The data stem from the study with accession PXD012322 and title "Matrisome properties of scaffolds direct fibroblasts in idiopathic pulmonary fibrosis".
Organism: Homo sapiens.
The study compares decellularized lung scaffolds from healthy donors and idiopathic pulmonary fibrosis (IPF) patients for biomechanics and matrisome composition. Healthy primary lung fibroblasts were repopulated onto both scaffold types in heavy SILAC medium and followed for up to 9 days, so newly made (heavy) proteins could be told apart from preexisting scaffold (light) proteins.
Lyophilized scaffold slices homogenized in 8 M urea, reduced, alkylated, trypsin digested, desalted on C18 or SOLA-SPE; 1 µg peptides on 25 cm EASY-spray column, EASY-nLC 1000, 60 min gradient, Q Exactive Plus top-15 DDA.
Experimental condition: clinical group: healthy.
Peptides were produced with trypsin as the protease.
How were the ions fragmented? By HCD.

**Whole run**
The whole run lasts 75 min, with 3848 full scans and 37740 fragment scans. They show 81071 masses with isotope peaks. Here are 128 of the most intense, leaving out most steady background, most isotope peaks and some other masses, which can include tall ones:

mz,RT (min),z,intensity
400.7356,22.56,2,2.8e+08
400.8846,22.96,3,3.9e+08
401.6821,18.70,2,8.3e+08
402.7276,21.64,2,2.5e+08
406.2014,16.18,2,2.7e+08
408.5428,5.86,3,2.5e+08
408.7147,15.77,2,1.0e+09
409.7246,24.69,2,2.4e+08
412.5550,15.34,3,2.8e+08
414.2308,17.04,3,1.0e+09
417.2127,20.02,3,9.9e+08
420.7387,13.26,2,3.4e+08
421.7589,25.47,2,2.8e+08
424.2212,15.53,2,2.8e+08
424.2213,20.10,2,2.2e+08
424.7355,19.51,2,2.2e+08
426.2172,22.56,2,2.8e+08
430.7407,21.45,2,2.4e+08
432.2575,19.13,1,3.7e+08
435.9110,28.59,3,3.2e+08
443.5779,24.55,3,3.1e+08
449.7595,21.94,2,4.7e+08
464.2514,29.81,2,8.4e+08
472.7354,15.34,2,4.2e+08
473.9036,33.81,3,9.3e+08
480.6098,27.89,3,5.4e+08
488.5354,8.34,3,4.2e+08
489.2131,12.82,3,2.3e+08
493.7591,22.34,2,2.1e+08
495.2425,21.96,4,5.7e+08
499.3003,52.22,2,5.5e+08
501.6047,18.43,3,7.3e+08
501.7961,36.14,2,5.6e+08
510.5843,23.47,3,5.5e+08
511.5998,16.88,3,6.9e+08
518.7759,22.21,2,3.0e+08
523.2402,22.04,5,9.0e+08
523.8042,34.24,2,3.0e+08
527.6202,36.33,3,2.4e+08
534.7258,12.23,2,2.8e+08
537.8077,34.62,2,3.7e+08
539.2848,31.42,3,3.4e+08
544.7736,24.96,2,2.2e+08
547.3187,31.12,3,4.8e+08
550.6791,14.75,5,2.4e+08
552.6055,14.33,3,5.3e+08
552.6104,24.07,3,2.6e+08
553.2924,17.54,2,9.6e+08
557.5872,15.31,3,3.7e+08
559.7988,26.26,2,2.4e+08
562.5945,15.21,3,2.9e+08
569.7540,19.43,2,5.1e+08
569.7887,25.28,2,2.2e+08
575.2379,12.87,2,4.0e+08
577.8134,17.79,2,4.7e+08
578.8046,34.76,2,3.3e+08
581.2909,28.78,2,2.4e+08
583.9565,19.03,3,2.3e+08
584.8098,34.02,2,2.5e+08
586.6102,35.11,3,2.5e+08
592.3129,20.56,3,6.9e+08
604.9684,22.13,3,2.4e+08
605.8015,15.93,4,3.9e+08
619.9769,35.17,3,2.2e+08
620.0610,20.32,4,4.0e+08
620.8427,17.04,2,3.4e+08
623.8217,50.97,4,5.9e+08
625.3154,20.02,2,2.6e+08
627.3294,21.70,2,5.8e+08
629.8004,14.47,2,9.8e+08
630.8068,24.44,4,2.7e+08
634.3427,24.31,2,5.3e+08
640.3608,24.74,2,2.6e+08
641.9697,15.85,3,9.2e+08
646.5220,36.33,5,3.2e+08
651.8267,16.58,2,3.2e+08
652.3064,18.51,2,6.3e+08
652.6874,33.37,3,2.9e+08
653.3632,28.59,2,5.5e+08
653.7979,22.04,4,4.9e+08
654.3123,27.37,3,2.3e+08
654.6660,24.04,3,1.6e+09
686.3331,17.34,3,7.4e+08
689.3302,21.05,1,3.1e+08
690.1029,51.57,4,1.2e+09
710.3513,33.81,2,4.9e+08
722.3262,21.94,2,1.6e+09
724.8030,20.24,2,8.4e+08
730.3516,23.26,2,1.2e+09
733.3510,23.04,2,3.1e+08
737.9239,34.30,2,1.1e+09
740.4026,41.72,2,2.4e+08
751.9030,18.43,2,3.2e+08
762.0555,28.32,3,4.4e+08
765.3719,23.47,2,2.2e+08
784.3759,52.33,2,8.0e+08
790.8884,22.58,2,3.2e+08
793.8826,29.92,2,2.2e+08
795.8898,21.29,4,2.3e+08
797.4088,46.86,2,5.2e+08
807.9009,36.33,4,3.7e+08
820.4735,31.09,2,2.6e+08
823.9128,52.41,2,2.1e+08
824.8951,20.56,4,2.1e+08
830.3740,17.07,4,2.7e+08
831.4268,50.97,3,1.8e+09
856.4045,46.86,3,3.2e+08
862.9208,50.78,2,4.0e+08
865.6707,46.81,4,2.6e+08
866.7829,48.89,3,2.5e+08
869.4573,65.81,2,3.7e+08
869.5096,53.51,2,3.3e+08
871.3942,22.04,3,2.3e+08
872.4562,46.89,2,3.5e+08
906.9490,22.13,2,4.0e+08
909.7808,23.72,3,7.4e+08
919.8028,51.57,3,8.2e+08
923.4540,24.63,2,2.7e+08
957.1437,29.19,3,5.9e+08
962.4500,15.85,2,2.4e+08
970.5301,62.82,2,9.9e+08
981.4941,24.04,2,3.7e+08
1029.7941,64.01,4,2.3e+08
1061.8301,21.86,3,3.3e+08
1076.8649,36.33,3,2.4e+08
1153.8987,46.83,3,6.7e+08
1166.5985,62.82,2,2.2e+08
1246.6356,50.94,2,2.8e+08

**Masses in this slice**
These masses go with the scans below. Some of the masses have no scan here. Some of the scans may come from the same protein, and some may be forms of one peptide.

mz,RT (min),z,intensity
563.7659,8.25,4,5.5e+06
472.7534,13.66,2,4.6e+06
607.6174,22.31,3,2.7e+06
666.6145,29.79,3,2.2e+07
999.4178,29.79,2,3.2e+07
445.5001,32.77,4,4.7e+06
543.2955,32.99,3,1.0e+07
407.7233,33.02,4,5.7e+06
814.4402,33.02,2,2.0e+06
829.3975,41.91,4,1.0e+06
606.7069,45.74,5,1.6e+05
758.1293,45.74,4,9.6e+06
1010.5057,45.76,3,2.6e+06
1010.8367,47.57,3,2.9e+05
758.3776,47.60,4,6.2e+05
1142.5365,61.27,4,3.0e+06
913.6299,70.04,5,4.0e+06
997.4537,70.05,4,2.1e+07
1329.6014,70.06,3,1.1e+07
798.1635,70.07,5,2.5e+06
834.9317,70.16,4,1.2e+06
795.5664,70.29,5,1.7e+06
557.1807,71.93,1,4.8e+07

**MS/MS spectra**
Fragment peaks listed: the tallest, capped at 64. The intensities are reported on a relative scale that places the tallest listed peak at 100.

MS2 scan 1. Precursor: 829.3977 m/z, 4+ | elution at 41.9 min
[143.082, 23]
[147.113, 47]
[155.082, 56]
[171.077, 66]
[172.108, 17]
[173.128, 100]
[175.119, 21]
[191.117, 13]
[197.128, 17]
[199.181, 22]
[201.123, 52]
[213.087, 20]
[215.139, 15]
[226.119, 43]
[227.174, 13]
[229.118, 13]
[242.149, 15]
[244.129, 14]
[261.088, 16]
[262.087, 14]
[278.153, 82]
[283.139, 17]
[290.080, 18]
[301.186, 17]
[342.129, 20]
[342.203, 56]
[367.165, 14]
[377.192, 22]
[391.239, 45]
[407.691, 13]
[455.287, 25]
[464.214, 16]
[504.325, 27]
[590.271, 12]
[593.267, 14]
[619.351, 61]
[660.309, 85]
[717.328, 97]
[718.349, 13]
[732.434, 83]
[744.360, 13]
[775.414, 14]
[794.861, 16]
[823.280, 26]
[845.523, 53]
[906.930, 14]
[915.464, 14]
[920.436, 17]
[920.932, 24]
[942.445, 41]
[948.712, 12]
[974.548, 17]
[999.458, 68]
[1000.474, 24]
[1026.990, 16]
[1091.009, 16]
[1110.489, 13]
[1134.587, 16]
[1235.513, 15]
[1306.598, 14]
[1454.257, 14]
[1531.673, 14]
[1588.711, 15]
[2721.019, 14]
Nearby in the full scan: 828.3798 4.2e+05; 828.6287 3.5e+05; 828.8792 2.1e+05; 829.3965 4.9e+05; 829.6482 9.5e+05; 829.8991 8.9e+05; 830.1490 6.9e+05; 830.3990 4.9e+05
Call: GYRGPEGPQGPP[Oxidation]GHQGPPGPDEC[Carbamidomethyl]EILDIIMK
Assignment confidence: likely
From: Collagen alpha-1(VI) chain (COL6A1, P12109), if the peptide is right
Interpreted peaks:
* 147.113 = y(1) +K
* 278.153 = y(2) +M
* 391.239 = y(3) +I
* 504.325 = y(4) +I
* 619.351 = y(5) +D
* 732.434 = y(6) +L
* 845.523 = y(7) +I
* 974.548 = y(8) +E
* 1134.587 = y(9) +C[Carbamidomethyl]
* 377.192 = b(3) +GYR
* 660.309 = b(6) +GPE
* 717.328 = b(7) +G
* 407.691 = b(8)(2+) +P
* 942.445 = b(9) +Q
* 999.458 = b(10) +G
* 1588.711 = b(16)
* 794.861 = b(16)(2+)
* 920.436 = b(19)(2+) +PPG
* 1091.009 = b(22)(2+) +PDE
* 1235.513 = b(24)(2+) +C[Carbamidomethyl]E
* 143.082 = internal P[Oxidation]G-CO
* 155.082 = internal GP
* 171.077 = internal P[Oxidation]G
* 199.181 = internal IL-CO
* 201.123 = internal LD-CO
* 213.087 = internal PD
* 226.119 = internal PQ
* 227.174 = internal IL
* 229.118 = internal LD
* 262.087 = internal EC[Carbamidomethyl]-CO
* 283.139 = internal GPQ
* 290.080 = internal EC[Carbamidomethyl]
* 342.129 = internal PDE
* 342.203 = internal ILD
* 455.287 = internal ILDI
* 464.214 = internal PPGPD
* 590.271 = internal PP[Oxidation]GHQG
* 920.932 = b(19)(2+) iso1

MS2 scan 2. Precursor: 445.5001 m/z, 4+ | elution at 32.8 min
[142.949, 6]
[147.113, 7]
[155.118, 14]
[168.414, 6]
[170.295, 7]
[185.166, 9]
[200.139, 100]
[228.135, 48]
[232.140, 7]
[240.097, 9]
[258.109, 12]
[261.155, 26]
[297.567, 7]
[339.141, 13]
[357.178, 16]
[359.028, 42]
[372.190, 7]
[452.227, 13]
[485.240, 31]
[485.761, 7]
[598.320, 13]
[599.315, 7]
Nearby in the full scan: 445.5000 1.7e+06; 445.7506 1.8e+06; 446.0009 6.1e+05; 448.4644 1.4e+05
Call: [Carbamidomethyl]-GLEQLLVGGSHLKENK
Assignment confidence: toss-up
From: Collagen alpha-1(VI) chain (COL6A1, P12109), if the peptide is right
Interpreted peaks:
* 147.113 = y(1) +K
* 261.155 = y(2) +N
* 228.135 = b(2) +[Carbamidomethyl]-GL
* 357.178 = b(3) +E
* 485.240 = b(4) +Q
* 598.320 = b(5) +L
* 372.190 = y(3)-H2O
* 200.139 = a(2)
* 240.097 = internal EQ-H2O
* 258.109 = internal EQ
* 339.141 = internal GGSH

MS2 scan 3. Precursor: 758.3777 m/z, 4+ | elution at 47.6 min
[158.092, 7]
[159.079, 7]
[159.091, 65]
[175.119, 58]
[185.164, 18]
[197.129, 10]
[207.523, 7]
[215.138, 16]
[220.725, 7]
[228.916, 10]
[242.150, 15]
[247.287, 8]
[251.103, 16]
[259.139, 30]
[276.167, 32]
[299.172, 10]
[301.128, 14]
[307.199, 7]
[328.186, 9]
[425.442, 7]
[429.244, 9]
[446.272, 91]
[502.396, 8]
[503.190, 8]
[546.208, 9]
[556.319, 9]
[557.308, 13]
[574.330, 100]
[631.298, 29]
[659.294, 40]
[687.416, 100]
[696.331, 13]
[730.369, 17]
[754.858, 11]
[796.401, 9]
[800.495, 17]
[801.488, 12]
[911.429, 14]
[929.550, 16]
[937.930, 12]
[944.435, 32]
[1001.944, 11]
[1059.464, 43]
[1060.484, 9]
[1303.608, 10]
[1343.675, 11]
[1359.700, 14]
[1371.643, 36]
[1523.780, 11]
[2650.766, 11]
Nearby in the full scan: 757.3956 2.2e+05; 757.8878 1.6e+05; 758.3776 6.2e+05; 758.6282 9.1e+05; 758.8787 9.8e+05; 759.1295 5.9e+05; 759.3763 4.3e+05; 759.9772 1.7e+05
Call: C[Carbamidomethyl]DRNLVWN[Deamidated]AGALHYSDEVEIIQGLTR
Assignment confidence: near certain
From: Collagen alpha-1(VI) chain (COL6A1, P12109)
Interpreted peaks:
* 175.119 = y(1) +R
* 276.167 = y(2) +T
* 446.272 = y(4) +GL
* 574.330 = y(5) +Q
* 687.416 = y(6) +I
* 800.495 = y(7) +I
* 929.550 = y(8) +E
* 1359.700 = y(12)
* 546.208 = b(4)
* 659.294 = b(5) +L
* 944.435 = b(7) +VW
* 1059.464 = b(8) +N[Deamidated]
* 1371.643 = b(12)
* 754.858 = b(13)(2+) +H
* 1001.944 = b(17)(2+)
* 158.092 = y(1)-NH3
* 259.139 = y(2)-NH3
* 429.244 = y(4)-NH3
* 556.319 = y(5)-H2O
* 557.308 = y(5)-NH3
* 631.298 = a(5)
* 197.129 = internal LT-H2O
* 215.138 = internal LT
* 242.150 = internal IQ
* 251.103 = internal YS
* 299.172 = internal IQG
* 301.128 = internal HY
* 503.190 = internal HYSD
* 159.091 = imm(W)

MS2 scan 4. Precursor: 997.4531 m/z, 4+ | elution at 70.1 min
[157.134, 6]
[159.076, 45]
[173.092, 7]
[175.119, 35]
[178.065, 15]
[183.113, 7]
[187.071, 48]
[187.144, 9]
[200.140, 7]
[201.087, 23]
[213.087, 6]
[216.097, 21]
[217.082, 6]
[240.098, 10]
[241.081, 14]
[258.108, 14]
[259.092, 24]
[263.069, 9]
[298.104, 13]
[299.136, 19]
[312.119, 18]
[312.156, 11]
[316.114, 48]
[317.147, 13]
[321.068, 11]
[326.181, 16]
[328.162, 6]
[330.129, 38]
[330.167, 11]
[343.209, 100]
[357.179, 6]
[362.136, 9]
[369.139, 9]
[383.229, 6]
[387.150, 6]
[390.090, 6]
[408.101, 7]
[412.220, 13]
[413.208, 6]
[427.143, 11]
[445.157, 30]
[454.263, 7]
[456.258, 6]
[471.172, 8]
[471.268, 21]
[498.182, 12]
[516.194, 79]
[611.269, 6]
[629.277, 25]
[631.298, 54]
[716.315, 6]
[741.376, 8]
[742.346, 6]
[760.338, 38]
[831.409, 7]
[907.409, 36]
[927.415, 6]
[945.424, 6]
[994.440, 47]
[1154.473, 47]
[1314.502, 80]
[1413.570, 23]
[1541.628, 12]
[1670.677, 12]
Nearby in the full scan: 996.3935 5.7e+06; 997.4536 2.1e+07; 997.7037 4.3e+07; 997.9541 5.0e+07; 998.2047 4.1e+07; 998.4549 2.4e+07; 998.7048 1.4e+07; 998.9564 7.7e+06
Call: DAEEAISQTIDTIVDM[Oxidation]IKNNVEQVC[Carbamidomethyl]C[Carbamidomethyl]SFEC[Carbamidomethyl]QPAR
Assignment confidence: near certain
From: Collagen alpha-1(VI) chain (COL6A1, P12109)
Interpreted peaks:
* 175.119 = y(1) +R
* 343.209 = y(3) +PA
* 471.268 = y(4) +Q
* 631.298 = y(5) +C[Carbamidomethyl]
* 760.338 = y(6) +E
* 907.409 = y(7) +F
* 994.440 = y(8) +S
* 1154.473 = y(9) +C[Carbamidomethyl]
* 1314.502 = y(10) +C[Carbamidomethyl]
* 1413.570 = y(11) +V
* 1541.628 = y(12) +Q
* 1670.677 = y(13) +E
* 187.071 = b(2) +DA
* 316.114 = b(3) +E
* 445.157 = b(4) +E
* 516.194 = b(5) +A
* 629.277 = b(6) +I
* 716.315 = b(7) +S
* 945.424 = b(9) +QT
* 326.181 = y(3)-NH3
* 298.104 = b(3)-H2O
* 427.143 = b(4)-H2O
* 498.182 = b(5)-H2O
* 611.269 = b(6)-H2O
* 159.076 = a(2)
* 173.092 = internal AE-CO
* 201.087 = internal AE
* 216.097 = internal SQ
* 217.082 = internal DT
* 240.098 = internal EQ-H2O
* 241.081 = internal EE-H2O
* 258.108 = internal EQ
* 259.092 = internal EE
* 263.069 = internal DM[Oxidation]
* 299.136 = internal SQT-H2O
* 312.119 = internal AEE-H2O
* 312.156 = internal TID-H2O
* 317.147 = internal SQT
* 321.068 = internal C[Carbamidomethyl]C[Carbamidomethyl]
* 328.162 = internal NNV
* 330.129 = internal AEE
* 330.167 = internal TID
* 357.179 = internal VEQ
* 362.136 = internal VDM[Oxidation]
* 390.090 = internal C[Carbamidomethyl]C[Carbamidomethyl]S-H2O
* 408.101 = internal C[Carbamidomethyl]C[Carbamidomethyl]S
* 456.258 = internal KNNV

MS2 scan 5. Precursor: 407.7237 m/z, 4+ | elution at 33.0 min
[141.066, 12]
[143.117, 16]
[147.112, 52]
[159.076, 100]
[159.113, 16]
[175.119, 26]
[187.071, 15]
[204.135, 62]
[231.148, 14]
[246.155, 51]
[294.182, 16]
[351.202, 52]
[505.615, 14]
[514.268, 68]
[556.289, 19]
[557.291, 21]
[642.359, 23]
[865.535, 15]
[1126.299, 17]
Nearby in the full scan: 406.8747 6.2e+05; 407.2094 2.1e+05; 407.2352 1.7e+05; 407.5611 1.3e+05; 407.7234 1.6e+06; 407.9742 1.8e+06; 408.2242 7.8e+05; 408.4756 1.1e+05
Call: DALKSSVDAVKYFGK
Assignment confidence: near certain
From: Collagen alpha-1(VI) chain (COL6A1, P12109)
Interpreted peaks:
* 147.112 = y(1) +K
* 204.135 = y(2) +G
* 351.202 = y(3) +F
* 514.268 = y(4) +Y
* 642.359 = y(5) +K
* 557.291 = y(10)(2+)
* 187.071 = b(2) +DA
* 159.076 = a(2)

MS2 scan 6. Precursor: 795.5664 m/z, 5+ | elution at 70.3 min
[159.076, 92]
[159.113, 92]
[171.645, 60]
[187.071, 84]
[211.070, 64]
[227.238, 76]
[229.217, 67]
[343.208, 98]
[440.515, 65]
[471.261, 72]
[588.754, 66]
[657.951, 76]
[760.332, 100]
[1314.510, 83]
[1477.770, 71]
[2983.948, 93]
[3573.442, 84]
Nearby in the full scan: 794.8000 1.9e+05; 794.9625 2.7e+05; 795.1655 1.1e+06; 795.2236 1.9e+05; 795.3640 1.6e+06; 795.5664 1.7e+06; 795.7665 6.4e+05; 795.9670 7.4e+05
Call: DAEEAISQTIDTIVDMIKNNVEQVC[Carbamidomethyl]C[Carbamidomethyl]SFEC[Carbamidomethyl]QPAR as its M+3 isotope
Assignment confidence: toss-up
From: Collagen alpha-1(VI) chain (COL6A1, P12109), if the peptide is right
Interpreted peaks:
* 343.208 = y(3) +PAR
* 471.261 = y(4) +Q
* 760.332 = y(6) +EC[Carbamidomethyl]
* 1314.510 = y(10)
* 187.071 = b(2) +DA
* 159.076 = a(2)

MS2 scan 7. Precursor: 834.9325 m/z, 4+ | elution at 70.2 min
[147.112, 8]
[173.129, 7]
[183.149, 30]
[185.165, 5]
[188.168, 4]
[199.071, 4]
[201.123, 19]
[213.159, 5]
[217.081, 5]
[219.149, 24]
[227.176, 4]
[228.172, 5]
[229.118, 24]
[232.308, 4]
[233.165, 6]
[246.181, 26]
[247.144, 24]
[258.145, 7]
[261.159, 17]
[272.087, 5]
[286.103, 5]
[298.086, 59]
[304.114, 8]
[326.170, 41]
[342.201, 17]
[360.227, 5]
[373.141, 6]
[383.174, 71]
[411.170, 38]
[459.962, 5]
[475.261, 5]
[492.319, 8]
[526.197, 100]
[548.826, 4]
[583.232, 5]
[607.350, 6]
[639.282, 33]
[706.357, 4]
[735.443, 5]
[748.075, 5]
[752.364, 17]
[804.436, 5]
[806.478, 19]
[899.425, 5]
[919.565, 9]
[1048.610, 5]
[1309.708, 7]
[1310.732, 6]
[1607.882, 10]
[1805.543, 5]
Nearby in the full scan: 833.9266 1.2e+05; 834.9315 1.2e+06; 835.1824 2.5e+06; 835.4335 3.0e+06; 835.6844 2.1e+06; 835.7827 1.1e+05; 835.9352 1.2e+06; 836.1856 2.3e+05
Call: C[Pyro-carbamidomethyl]GPIDLLFVLDSSESIGLQNFEIAKDFVVK
Assignment confidence: likely
From: Collagen alpha-1(VI) chain (COL6A1, P12109), if the peptide is right
Interpreted peaks:
* 147.112 = y(1) +K
* 246.181 = y(2) +V
* 173.129 = y(3)(2+) +V
* 492.319 = y(4) +F
* 607.350 = y(5) +D
* 735.443 = y(6) +K
* 806.478 = y(7) +A
* 919.565 = y(8) +I
* 1048.610 = y(9) +E
* 1309.708 = y(11) +NF
* 1607.882 = y(14) +GLQ
* 804.436 = y(14)(2+)
* 298.086 = b(3) +C[Pyro-carbamidomethyl]GP
* 411.170 = b(4) +I
* 526.197 = b(5) +D
* 639.282 = b(6) +L
* 752.364 = b(7) +L
* 899.425 = b(8) +F
* 228.172 = y(2)-H2O
* 383.174 = a(4)
* 185.165 = internal VL-CO
* 199.071 = internal SE-H2O
* 201.123 = internal SI
* 213.159 = internal VL
* 217.081 = internal SE
* 219.149 = internal FV-CO
* 227.176 = internal LL
* 229.118 = internal ID
* 233.165 = internal LF-CO
* 247.144 = internal FV
* 258.145 = internal SIG
* 261.159 = internal LF
* 286.103 = internal SSE-H2O
* 304.114 = internal SSE
* 326.170 = internal PID
* 342.201 = internal IDL
* 360.227 = internal LFV

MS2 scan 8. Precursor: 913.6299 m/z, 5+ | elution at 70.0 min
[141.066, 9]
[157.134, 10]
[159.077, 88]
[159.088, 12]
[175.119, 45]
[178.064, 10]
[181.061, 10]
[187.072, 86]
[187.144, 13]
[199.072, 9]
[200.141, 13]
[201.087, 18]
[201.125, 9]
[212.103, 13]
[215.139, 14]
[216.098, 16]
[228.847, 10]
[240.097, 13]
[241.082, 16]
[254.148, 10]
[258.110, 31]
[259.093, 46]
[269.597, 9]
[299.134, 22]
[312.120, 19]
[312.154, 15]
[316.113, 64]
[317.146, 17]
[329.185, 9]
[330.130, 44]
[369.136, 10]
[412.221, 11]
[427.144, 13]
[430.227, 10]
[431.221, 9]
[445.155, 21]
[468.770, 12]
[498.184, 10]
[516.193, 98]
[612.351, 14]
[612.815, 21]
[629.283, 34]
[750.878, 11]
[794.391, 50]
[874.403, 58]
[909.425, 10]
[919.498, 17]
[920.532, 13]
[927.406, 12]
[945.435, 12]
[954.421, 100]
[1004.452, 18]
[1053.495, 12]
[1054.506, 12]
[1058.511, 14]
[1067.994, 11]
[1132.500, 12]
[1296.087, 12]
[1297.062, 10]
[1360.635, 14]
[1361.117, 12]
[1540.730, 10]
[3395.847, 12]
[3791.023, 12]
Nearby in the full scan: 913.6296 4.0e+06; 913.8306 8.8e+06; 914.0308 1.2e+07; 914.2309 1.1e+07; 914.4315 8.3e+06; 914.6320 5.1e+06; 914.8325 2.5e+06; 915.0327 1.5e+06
Call: DAEEAISQTIDTIVDMIKNNVEQVC[Carbamidomethyl]C[Carbamidomethyl]SFEC[Carbamidomethyl]QPARGPP[Oxidation]GLR
Assignment confidence: long shot
From: Collagen alpha-1(VI) chain (COL6A1, P12109), if the peptide is right
Interpreted peaks:
* 175.119 = y(1) +R
* 612.351 = y(6)
* 468.770 = y(9)(2+) +PAR
* 612.815 = y(11)(2+) +C[Carbamidomethyl]Q
* 750.878 = y(13)(2+) +FE
* 794.391 = y(14)(2+) +S
* 874.403 = y(15)(2+) +C[Carbamidomethyl]
* 954.421 = y(16)(2+) +C[Carbamidomethyl]
* 1067.994 = y(18)(2+) +QV
* 1132.500 = y(19)(2+) +E
* 1296.087 = y(22)(2+) +NNV
* 187.072 = b(2) +DA
* 316.113 = b(3) +E
* 445.155 = b(4) +E
* 516.193 = b(5) +A
* 629.283 = b(6) +I
* 1058.511 = b(10)
* 919.498 = y(9)-NH3
* 427.144 = b(4)-H2O
* 498.184 = b(5)-H2O
* 927.406 = b(9)-H2O
* 159.077 = a(2)
* 187.144 = internal TI-CO
* 201.087 = internal AE
* 201.125 = internal IS
* 215.139 = internal TI
* 216.098 = internal SQ
* 240.097 = internal EQ-H2O
* 241.082 = internal EE-H2O
* 258.110 = internal EQ
* 259.093 = internal EE
* 299.134 = internal SQT-H2O
* 312.120 = internal AEE-H2O
* 317.146 = internal SQT
* 329.185 = internal ISQ
* 330.130 = internal AEE
* 430.227 = internal ISQT

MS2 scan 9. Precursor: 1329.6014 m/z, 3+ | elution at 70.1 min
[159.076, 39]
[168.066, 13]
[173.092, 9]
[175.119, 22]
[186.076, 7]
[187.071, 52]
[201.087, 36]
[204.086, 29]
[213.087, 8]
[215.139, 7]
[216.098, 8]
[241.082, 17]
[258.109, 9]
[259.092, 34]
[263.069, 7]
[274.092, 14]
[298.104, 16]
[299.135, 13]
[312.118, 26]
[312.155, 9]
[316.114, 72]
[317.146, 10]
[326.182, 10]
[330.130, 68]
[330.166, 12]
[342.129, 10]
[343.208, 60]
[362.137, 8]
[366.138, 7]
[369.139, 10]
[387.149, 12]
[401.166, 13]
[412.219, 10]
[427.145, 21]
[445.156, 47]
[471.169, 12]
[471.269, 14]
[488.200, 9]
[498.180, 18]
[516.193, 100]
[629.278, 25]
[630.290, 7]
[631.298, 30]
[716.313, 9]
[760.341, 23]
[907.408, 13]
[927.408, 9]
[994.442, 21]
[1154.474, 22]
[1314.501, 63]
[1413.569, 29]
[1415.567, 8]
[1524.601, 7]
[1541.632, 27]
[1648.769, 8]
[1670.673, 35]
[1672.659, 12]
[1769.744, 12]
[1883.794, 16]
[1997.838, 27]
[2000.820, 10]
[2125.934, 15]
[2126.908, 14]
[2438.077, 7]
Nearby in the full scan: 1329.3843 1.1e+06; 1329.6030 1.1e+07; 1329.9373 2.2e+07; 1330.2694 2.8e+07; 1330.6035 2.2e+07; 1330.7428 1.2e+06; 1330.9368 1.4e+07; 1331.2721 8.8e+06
The same neutral mass as scan 4, at another charge and at about the same time. Recurring here: that scan's y(6), y(7), y(8), y(9), y(10), y(11), y(12) and y(13).
Call: DAEEAISQTIDTIVDM[Oxidation]IKNNVEQVC[Carbamidomethyl]C[Carbamidomethyl]SFEC[Carbamidomethyl]QPAR
Assignment confidence: near certain
From: Collagen alpha-1(VI) chain (COL6A1, P12109)
Interpreted peaks:
* 175.119 = y(1) +R
* 343.208 = y(3) +PA
* 471.269 = y(4) +Q
* 631.298 = y(5) +C[Carbamidomethyl]
* 760.341 = y(6) +E
* 907.408 = y(7) +F
* 994.442 = y(8) +S
* 1154.474 = y(9) +C[Carbamidomethyl]
* 1314.501 = y(10) +C[Carbamidomethyl]
* 1413.569 = y(11) +V
* 1541.632 = y(12) +Q
* 1670.673 = y(13) +E
* 1769.744 = y(14) +V
* 1883.794 = y(15) +N
* 1997.838 = y(16) +N
* 2125.934 = y(17) +K
* 187.071 = b(2) +DA
* 316.114 = b(3) +E
* 445.156 = b(4) +E
* 516.193 = b(5) +A
* 629.278 = b(6) +I
* 716.313 = b(7) +S
* 326.182 = y(3)-NH3
* 1524.601 = y(12)-NH3
* 298.104 = b(3)-H2O
* 427.145 = b(4)-H2O
* 498.180 = b(5)-H2O
* 927.408 = b(9)-H2O
* 159.076 = a(2)
* 488.200 = a(5)
* 173.092 = internal AE-CO
* 201.087 = internal AE
* 215.139 = internal TI
* 216.098 = internal SQ
* 241.082 = internal EE-H2O
* 258.109 = internal EQ
* 259.092 = internal EE
* 263.069 = internal DM[Oxidation]
* 299.135 = internal SQT-H2O
* 312.118 = internal AEE-H2O
* 312.155 = internal TID-H2O
* 317.146 = internal SQT
* 330.130 = internal AEE
* 330.166 = internal TID
* 362.137 = internal VDM[Oxidation]
* 401.166 = internal AEEA

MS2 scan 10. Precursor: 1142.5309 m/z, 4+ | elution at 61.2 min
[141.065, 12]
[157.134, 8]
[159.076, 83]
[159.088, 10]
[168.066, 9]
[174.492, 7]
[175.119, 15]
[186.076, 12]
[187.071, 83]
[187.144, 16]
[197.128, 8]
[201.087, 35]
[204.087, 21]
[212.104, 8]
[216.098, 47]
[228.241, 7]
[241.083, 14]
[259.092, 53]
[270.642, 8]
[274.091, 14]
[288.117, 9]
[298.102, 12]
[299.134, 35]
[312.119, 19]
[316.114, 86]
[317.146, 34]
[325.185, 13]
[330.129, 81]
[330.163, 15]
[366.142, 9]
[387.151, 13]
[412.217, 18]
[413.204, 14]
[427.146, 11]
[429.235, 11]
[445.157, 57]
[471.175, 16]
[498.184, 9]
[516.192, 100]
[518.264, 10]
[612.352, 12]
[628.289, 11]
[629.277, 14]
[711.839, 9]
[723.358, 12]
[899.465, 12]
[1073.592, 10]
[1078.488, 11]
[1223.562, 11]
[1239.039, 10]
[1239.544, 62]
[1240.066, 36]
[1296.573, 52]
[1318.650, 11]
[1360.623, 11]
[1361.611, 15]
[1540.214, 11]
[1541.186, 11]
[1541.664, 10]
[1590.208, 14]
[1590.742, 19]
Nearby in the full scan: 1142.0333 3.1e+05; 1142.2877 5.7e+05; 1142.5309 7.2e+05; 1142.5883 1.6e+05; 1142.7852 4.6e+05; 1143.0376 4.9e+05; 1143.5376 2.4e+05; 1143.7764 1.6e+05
Call: DAEEAISQTIDTIVDMIKNNVEQVC[Carbamidomethyl]C[Carbamidomethyl]SFEC[Carbamidomethyl]QPARGPP[Oxidation]GLR as its M+3 isotope
Assignment confidence: toss-up
Runners-up: DAEEAISQTIDTIVDM[Oxidation]IKNN[Deamidated]VEQVC[Carbamidomethyl]C[Carbamidomethyl]SFEC[Carbamidomethyl]QPARGPPGLR as its M+2 isotope, long shot; DAEEAISQTIDTIVDM[Oxidation]IKN[Deamidated]NVEQVC[Carbamidomethyl]C[Carbamidomethyl]SFEC[Carbamidomethyl]QPARGPPGLR as its M+2 isotope, long shot
From: Collagen alpha-1(VI) chain (COL6A1, P12109), if the peptide is right
Interpreted peaks for the leading candidate:
* 175.119 = y(1) +R
* 612.352 = y(6)
* 187.071 = b(2) +DA
* 316.114 = b(3) +E
* 445.157 = b(4) +E
* 516.192 = b(5) +A
* 629.277 = b(6) +I
* 298.102 = b(3)-H2O
* 427.146 = b(4)-H2O
* 498.184 = b(5)-H2O
* 159.076 = a(2)
* 288.117 = a(3)
* 299.134 = internal SQT-H2O
* 312.119 = internal AEE-H2O
* 317.146 = internal SQT
* 330.129 = internal AEE
* 330.163 = internal TID
* 429.235 = internal DTIV

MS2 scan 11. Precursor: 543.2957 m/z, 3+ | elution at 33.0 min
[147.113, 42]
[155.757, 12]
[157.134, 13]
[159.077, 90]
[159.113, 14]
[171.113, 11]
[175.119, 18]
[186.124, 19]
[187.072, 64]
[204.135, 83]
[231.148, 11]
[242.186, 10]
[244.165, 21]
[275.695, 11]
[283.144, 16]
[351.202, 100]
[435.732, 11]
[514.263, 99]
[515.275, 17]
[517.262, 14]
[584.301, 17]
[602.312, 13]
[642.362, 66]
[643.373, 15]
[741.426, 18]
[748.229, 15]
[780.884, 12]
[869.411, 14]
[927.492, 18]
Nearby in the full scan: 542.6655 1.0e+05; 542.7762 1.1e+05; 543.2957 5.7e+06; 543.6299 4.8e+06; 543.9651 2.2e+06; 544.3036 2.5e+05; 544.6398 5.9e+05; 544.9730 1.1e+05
The same neutral mass as scan 5, in a different charge state and at about the same time. The peaks in common include that scan's b(2), y(1), y(2), y(3), y(4) and y(5).
Call: DALKSSVDAVKYFGK
Assignment confidence: near certain
From: Collagen alpha-1(VI) chain (COL6A1, P12109)
Interpreted peaks:
* 147.113 = y(1) +K
* 204.135 = y(2) +G
* 351.202 = y(3) +F
* 514.263 = y(4) +Y
* 642.362 = y(5) +K
* 741.426 = y(6) +V
* 927.492 = y(8) +DA
* 187.072 = b(2) +DA
* 515.275 = b(5) +LKS
* 602.312 = b(6) +S
* 186.124 = y(2)-H2O
* 584.301 = b(6)-H2O
* 159.077 = a(2)
* 171.113 = internal AV
* 242.186 = internal LK

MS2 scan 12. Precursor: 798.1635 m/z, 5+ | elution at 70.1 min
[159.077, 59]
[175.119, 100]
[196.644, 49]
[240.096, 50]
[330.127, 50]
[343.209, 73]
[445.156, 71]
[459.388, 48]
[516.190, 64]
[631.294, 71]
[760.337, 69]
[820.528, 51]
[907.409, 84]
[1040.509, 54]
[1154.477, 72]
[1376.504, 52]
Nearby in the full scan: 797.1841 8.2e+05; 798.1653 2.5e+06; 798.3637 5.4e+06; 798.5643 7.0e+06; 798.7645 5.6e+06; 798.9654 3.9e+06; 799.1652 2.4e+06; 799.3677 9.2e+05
The same neutral mass as scan 9, at another charge and at about the same time. Shared peaks include that scan's b(4), b(5), y(1), y(3), y(5), y(6), y(7) and y(9).
Call: DAEEAISQTIDTIVDM[Oxidation]IKNNVEQVC[Carbamidomethyl]C[Carbamidomethyl]SFEC[Carbamidomethyl]QPAR
Assignment confidence: toss-up
From: Collagen alpha-1(VI) chain (COL6A1, P12109), if the peptide is right
Interpreted peaks:
* 175.119 = y(1) +R
* 343.209 = y(3) +PA
* 631.294 = y(5) +C[Carbamidomethyl]Q
* 760.337 = y(6) +E
* 907.409 = y(7) +F
* 1154.477 = y(9) +C[Carbamidomethyl]S
* 445.156 = b(4)
* 516.190 = b(5) +A
* 1040.509 = b(10)-H2O
* 159.077 = a(2)
* 330.127 = internal AEE

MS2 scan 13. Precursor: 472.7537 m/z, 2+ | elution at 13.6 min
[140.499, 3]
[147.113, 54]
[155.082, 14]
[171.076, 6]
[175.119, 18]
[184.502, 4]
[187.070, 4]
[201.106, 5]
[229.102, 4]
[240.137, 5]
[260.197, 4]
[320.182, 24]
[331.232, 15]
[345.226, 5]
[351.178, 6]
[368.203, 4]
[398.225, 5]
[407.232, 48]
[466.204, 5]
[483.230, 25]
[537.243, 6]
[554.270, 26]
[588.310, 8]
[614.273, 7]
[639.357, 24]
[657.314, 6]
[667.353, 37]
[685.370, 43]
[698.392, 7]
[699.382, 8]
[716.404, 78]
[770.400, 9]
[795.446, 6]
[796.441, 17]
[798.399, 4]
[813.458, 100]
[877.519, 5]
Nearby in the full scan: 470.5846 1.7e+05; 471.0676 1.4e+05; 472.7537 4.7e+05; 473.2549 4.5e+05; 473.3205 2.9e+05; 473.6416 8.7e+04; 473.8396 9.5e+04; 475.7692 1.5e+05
Call: MPGGRDALK
Assignment confidence: near certain
From: Collagen alpha-1(VI) chain (COL6A1, P12109)
Interpreted peaks:
* 147.113 = y(1) +K
* 260.197 = y(2) +L
* 331.232 = y(3) +A
* 716.404 = y(7)
* 813.458 = y(8) +P
* 407.232 = y(8)(2+)
* 229.102 = b(2) +MP
* 614.273 = b(6)
* 798.399 = b(8) +AL
* 698.392 = y(7)-H2O
* 699.382 = y(7)-NH3
* 795.446 = y(8)-H2O
* 796.441 = y(8)-NH3
* 398.225 = y(8)-H2O(2+)
* 201.106 = a(2)
* 770.400 = a(8)
* 155.082 = internal PG
* 187.070 = internal DA
* 368.203 = internal PGGR
* 483.230 = internal PGGRD
* 554.270 = internal PGGRDA

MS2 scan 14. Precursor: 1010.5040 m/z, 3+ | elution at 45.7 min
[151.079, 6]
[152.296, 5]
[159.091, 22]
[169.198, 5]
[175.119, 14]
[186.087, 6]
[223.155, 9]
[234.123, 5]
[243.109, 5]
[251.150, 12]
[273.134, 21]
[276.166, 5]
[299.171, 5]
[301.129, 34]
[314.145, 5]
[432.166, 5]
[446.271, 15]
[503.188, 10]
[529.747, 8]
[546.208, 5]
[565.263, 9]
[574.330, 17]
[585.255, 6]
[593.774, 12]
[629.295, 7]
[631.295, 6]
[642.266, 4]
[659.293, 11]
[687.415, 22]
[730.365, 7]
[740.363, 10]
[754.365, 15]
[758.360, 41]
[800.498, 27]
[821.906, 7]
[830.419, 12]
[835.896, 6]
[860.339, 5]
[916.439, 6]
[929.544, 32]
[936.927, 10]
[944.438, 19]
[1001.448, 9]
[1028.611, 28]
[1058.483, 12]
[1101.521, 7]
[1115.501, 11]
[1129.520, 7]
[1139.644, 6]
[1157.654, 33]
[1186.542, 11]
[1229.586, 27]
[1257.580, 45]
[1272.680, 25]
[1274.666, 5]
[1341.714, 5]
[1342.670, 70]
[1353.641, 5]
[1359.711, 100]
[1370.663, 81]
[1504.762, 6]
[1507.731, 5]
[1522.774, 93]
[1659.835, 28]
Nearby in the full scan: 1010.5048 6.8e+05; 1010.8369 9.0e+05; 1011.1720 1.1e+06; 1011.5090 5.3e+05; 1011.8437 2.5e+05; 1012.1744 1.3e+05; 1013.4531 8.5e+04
Against scan 3, this peptide measures about 0.99 Da lighter. Shared peaks include scan 3's y(1), y(2), y(4), y(5), y(6), y(7), y(8) and y(12). Shifted by that mass, divided by the ion's charge: scan 3's b(8) to 1058.483, b(12) to 1370.663, b(13)(2+) to 754.365, b(17)(2+) to 1001.448.
Call: C[Carbamidomethyl]DRNLVWNAGALHYSDEVEIIQGLTR
Assignment confidence: near certain
From: Collagen alpha-1(VI) chain (COL6A1, P12109)
Interpreted peaks:
* 175.119 = y(1) +R
* 276.166 = y(2) +T
* 446.271 = y(4) +GL
* 574.330 = y(5) +Q
* 687.415 = y(6) +I
* 800.498 = y(7) +I
* 929.544 = y(8) +E
* 1028.611 = y(9) +V
* 1157.654 = y(10) +E
* 1272.680 = y(11) +D
* 1359.711 = y(12) +S
* 1522.774 = y(13) +Y
* 1659.835 = y(14) +H
* 830.419 = y(14)(2+)
* 432.166 = b(3) +C[Carbamidomethyl]DR
* 546.208 = b(4) +N
* 659.293 = b(5) +L
* 758.360 = b(6) +V
* 944.438 = b(7) +W
* 1058.483 = b(8) +N
* 529.747 = b(8)(2+)
* 1129.520 = b(9) +A
* 565.263 = b(9)(2+)
* 1186.542 = b(10) +G
* 593.774 = b(10)(2+)
* 1257.580 = b(11) +A
* 629.295 = b(11)(2+)
* 1370.663 = b(12) +L
* 1507.731 = b(13) +H
* 754.365 = b(13)(2+)
* 835.896 = b(14)(2+) +Y
* 936.927 = b(16)(2+) +SD
* 1001.448 = b(17)(2+) +E
* 1115.501 = b(19)(2+) +VE
* 1139.644 = y(10)-H2O
* 1504.762 = y(13)-H2O
* 821.906 = y(14)-NH3(2+)
* 642.266 = b(5)-NH3
* 585.255 = b(10)-NH3(2+)
* 1353.641 = b(12)-NH3
* 631.295 = a(5)
* 730.365 = a(6)
* 1101.521 = a(9)
* 1229.586 = a(11)
* 1342.670 = a(12)
* 186.087 = internal NA
* 223.155 = internal LH-CO
* 243.109 = internal NAG
* 251.150 = internal LH
* 273.134 = internal WN-CO
* 299.171 = internal IQG
* 301.129 = internal WN
* 314.145 = internal NAGA
* 503.188 = internal HYSD
* 159.091 = imm(W)

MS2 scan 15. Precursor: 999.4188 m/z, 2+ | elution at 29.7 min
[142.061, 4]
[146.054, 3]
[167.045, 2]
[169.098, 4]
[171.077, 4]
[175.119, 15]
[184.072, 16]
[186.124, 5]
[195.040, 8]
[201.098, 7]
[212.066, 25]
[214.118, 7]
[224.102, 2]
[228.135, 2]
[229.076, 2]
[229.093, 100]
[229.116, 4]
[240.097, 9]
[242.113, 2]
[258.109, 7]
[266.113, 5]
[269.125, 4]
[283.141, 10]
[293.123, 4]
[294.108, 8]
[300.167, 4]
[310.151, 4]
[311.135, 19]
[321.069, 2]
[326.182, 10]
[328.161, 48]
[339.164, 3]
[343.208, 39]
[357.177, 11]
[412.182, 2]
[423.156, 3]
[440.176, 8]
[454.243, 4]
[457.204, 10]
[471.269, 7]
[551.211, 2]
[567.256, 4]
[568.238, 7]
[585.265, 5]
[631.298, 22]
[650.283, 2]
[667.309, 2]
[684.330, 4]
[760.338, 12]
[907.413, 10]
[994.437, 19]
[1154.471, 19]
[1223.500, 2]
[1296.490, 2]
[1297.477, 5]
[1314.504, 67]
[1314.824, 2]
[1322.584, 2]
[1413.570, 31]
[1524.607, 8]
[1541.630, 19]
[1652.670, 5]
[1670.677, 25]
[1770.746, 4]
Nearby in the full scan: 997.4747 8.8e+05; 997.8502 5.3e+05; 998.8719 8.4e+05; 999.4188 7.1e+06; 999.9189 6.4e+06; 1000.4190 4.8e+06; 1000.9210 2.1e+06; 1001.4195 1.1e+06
Against scan 9, this peptide measures about 1988.96 Da lighter. The peaks in common include that scan's y(6), y(7), y(8), y(9), y(10), y(11), y(12) and y(13).
Call: NNVEQVC[Carbamidomethyl]C[Carbamidomethyl]SFEC[Carbamidomethyl]QPAR
Assignment confidence: near certain
From: Collagen alpha-1(VI) chain (COL6A1, P12109)
Interpreted peaks:
* 175.119 = y(1) +R
* 343.208 = y(3) +PA
* 471.269 = y(4) +Q
* 631.298 = y(5) +C[Carbamidomethyl]
* 760.338 = y(6) +E
* 907.413 = y(7) +F
* 994.437 = y(8) +S
* 1154.471 = y(9) +C[Carbamidomethyl]
* 1314.504 = y(10) +C[Carbamidomethyl]
* 1413.570 = y(11) +V
* 1541.630 = y(12) +Q
* 1670.677 = y(13) +E
* 229.093 = b(2) +NN
* 328.161 = b(3) +V
* 457.204 = b(4) +E
* 585.265 = b(5) +Q
* 684.330 = b(6) +V
* 326.182 = y(3)-NH3
* 454.243 = y(4)-NH3
* 1296.490 = y(10)-H2O
* 1297.477 = y(10)-NH3
* 1524.607 = y(12)-NH3
* 1652.670 = y(13)-H2O
* 212.066 = b(2)-NH3
* 310.151 = b(3)-H2O
* 311.135 = b(3)-NH3
* 440.176 = b(4)-NH3
* 567.256 = b(5)-H2O
* 568.238 = b(5)-NH3
* 667.309 = b(6)-NH3
* 201.098 = a(2)
* 300.167 = a(3)
* 169.098 = internal PA
* 186.124 = internal NV-CO
* 214.118 = internal NV
* 228.135 = internal QV
* 240.097 = internal EQ-H2O
* 258.109 = internal EQ
* 321.069 = internal C[Carbamidomethyl]C[Carbamidomethyl]
* 339.164 = internal VEQ-H2O
* 357.177 = internal VEQ

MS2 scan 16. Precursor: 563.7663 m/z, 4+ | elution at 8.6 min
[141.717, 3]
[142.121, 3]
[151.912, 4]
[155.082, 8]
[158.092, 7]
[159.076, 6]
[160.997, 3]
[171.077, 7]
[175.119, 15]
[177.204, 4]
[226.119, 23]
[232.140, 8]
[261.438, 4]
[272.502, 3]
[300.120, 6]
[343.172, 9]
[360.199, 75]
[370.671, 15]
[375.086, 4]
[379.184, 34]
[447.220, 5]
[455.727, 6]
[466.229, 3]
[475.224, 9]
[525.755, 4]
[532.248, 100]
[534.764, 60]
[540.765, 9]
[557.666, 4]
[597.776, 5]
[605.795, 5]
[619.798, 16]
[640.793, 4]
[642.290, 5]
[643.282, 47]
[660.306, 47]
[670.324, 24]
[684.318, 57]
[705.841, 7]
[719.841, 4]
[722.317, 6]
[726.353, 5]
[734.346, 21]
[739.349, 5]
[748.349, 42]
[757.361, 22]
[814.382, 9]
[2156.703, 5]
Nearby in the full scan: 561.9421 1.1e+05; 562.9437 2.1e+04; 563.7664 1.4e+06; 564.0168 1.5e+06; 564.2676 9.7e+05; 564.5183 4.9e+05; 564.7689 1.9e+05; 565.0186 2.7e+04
Call: GTP[Oxidation]GTRGPRGDP[Oxidation]GEAGPQGDQGR
Assignment confidence: likely
From: Collagen alpha-1(VI) chain (COL6A1, P12109), if the peptide is right
Interpreted peaks:
* 175.119 = y(1) +R
* 232.140 = y(2) +G
* 360.199 = y(3) +Q
* 475.224 = y(4) +D
* 532.248 = y(5) +G
* 660.306 = y(6) +Q
* 757.361 = y(7) +P
* 379.184 = y(7)(2+)
* 814.382 = y(8) +G
* 159.076 = b(2) +GT
* 534.764 = b(11)(2+)
* 619.798 = b(13)(2+) +P[Oxidation]G
* 684.318 = b(14)(2+) +E
* 719.841 = b(15)(2+) +A
* 748.349 = b(16)(2+) +G
* 158.092 = y(1)-NH3
* 343.172 = y(3)-NH3
* 642.290 = y(6)-H2O
* 643.282 = y(6)-NH3
* 739.349 = y(7)-H2O
* 370.671 = y(7)-NH3(2+)
* 525.755 = b(11)-H2O(2+)
* 155.082 = internal GP
* 171.077 = internal P[Oxidation]G
* 226.119 = internal PQ
* 300.120 = internal P[Oxidation]GE

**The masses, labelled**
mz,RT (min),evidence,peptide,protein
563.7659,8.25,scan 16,GTP[Oxidation]GTRGPRGDP[Oxidation]GEAGPQGDQGR (uncertain),"COL6A1, if the peptide is right"
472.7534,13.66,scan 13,MPGGRDALK,COL6A1
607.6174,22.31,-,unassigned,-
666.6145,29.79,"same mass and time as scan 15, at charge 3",NNVEQVC[Carbamidomethyl]C[Carbamidomethyl]SFEC[Carbamidomethyl]QPAR,COL6A1
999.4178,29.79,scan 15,NNVEQVC[Carbamidomethyl]C[Carbamidomethyl]SFEC[Carbamidomethyl]QPAR,COL6A1
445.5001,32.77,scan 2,[Carbamidomethyl]-GLEQLLVGGSHLKENK (only a guess),"COL6A1, if the peptide is right"
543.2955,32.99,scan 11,DALKSSVDAVKYFGK,COL6A1
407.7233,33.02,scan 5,DALKSSVDAVKYFGK,COL6A1
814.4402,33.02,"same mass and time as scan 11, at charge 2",DALKSSVDAVKYFGK,COL6A1
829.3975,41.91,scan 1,GYRGPEGPQGPP[Oxidation]GHQGPPGPDEC[Carbamidomethyl]EILDIIMK (uncertain),"COL6A1, if the peptide is right"
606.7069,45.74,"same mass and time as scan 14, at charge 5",C[Carbamidomethyl]DRNLVWNAGALHYSDEVEIIQGLTR,COL6A1
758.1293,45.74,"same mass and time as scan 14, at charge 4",C[Carbamidomethyl]DRNLVWNAGALHYSDEVEIIQGLTR,COL6A1
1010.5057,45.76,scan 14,C[Carbamidomethyl]DRNLVWNAGALHYSDEVEIIQGLTR,COL6A1
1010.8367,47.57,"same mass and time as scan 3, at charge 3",C[Carbamidomethyl]DRNLVWN[Deamidated]AGALHYSDEVEIIQGLTR,COL6A1
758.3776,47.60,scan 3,C[Carbamidomethyl]DRNLVWN[Deamidated]AGALHYSDEVEIIQGLTR,COL6A1
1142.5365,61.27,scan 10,DAEEAISQTIDTIVDMIKNNVEQVC[Carbamidomethyl]C[Carbamidomethyl]SFEC[Carbamidomethyl]QPARGPP[Oxidation]GLR as its M+3 isotope (only a guess),"COL6A1, if the peptide is right"
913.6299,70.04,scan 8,DAEEAISQTIDTIVDMIKNNVEQVC[Carbamidomethyl]C[Carbamidomethyl]SFEC[Carbamidomethyl]QPARGPP[Oxidation]GLR (only a guess),"COL6A1, if the peptide is right"
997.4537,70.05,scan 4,DAEEAISQTIDTIVDM[Oxidation]IKNNVEQVC[Carbamidomethyl]C[Carbamidomethyl]SFEC[Carbamidomethyl]QPAR,COL6A1
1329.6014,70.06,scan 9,DAEEAISQTIDTIVDM[Oxidation]IKNNVEQVC[Carbamidomethyl]C[Carbamidomethyl]SFEC[Carbamidomethyl]QPAR,COL6A1
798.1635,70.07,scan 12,DAEEAISQTIDTIVDM[Oxidation]IKNNVEQVC[Carbamidomethyl]C[Carbamidomethyl]SFEC[Carbamidomethyl]QPAR (uncertain),"COL6A1, if the peptide is right"
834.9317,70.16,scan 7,C[Pyro-carbamidomethyl]GPIDLLFVLDSSESIGLQNFEIAKDFVVK (uncertain),"COL6A1, if the peptide is right"
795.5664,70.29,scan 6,DAEEAISQTIDTIVDMIKNNVEQVC[Carbamidomethyl]C[Carbamidomethyl]SFEC[Carbamidomethyl]QPAR as its M+3 isotope (only a guess),"COL6A1, if the peptide is right"
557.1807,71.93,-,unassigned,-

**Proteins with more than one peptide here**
- Scans 3, 4, 5, 9, 11, 13, 14 and 15: 5 peptides of Collagen alpha-1(VI) chain (COL6A1, P12109). These scans cover residues 80-125 and 223-256 of its 1028 residues. Scans 1, 2, 6, 7, 8, 10, 12 and 16 may belong here too.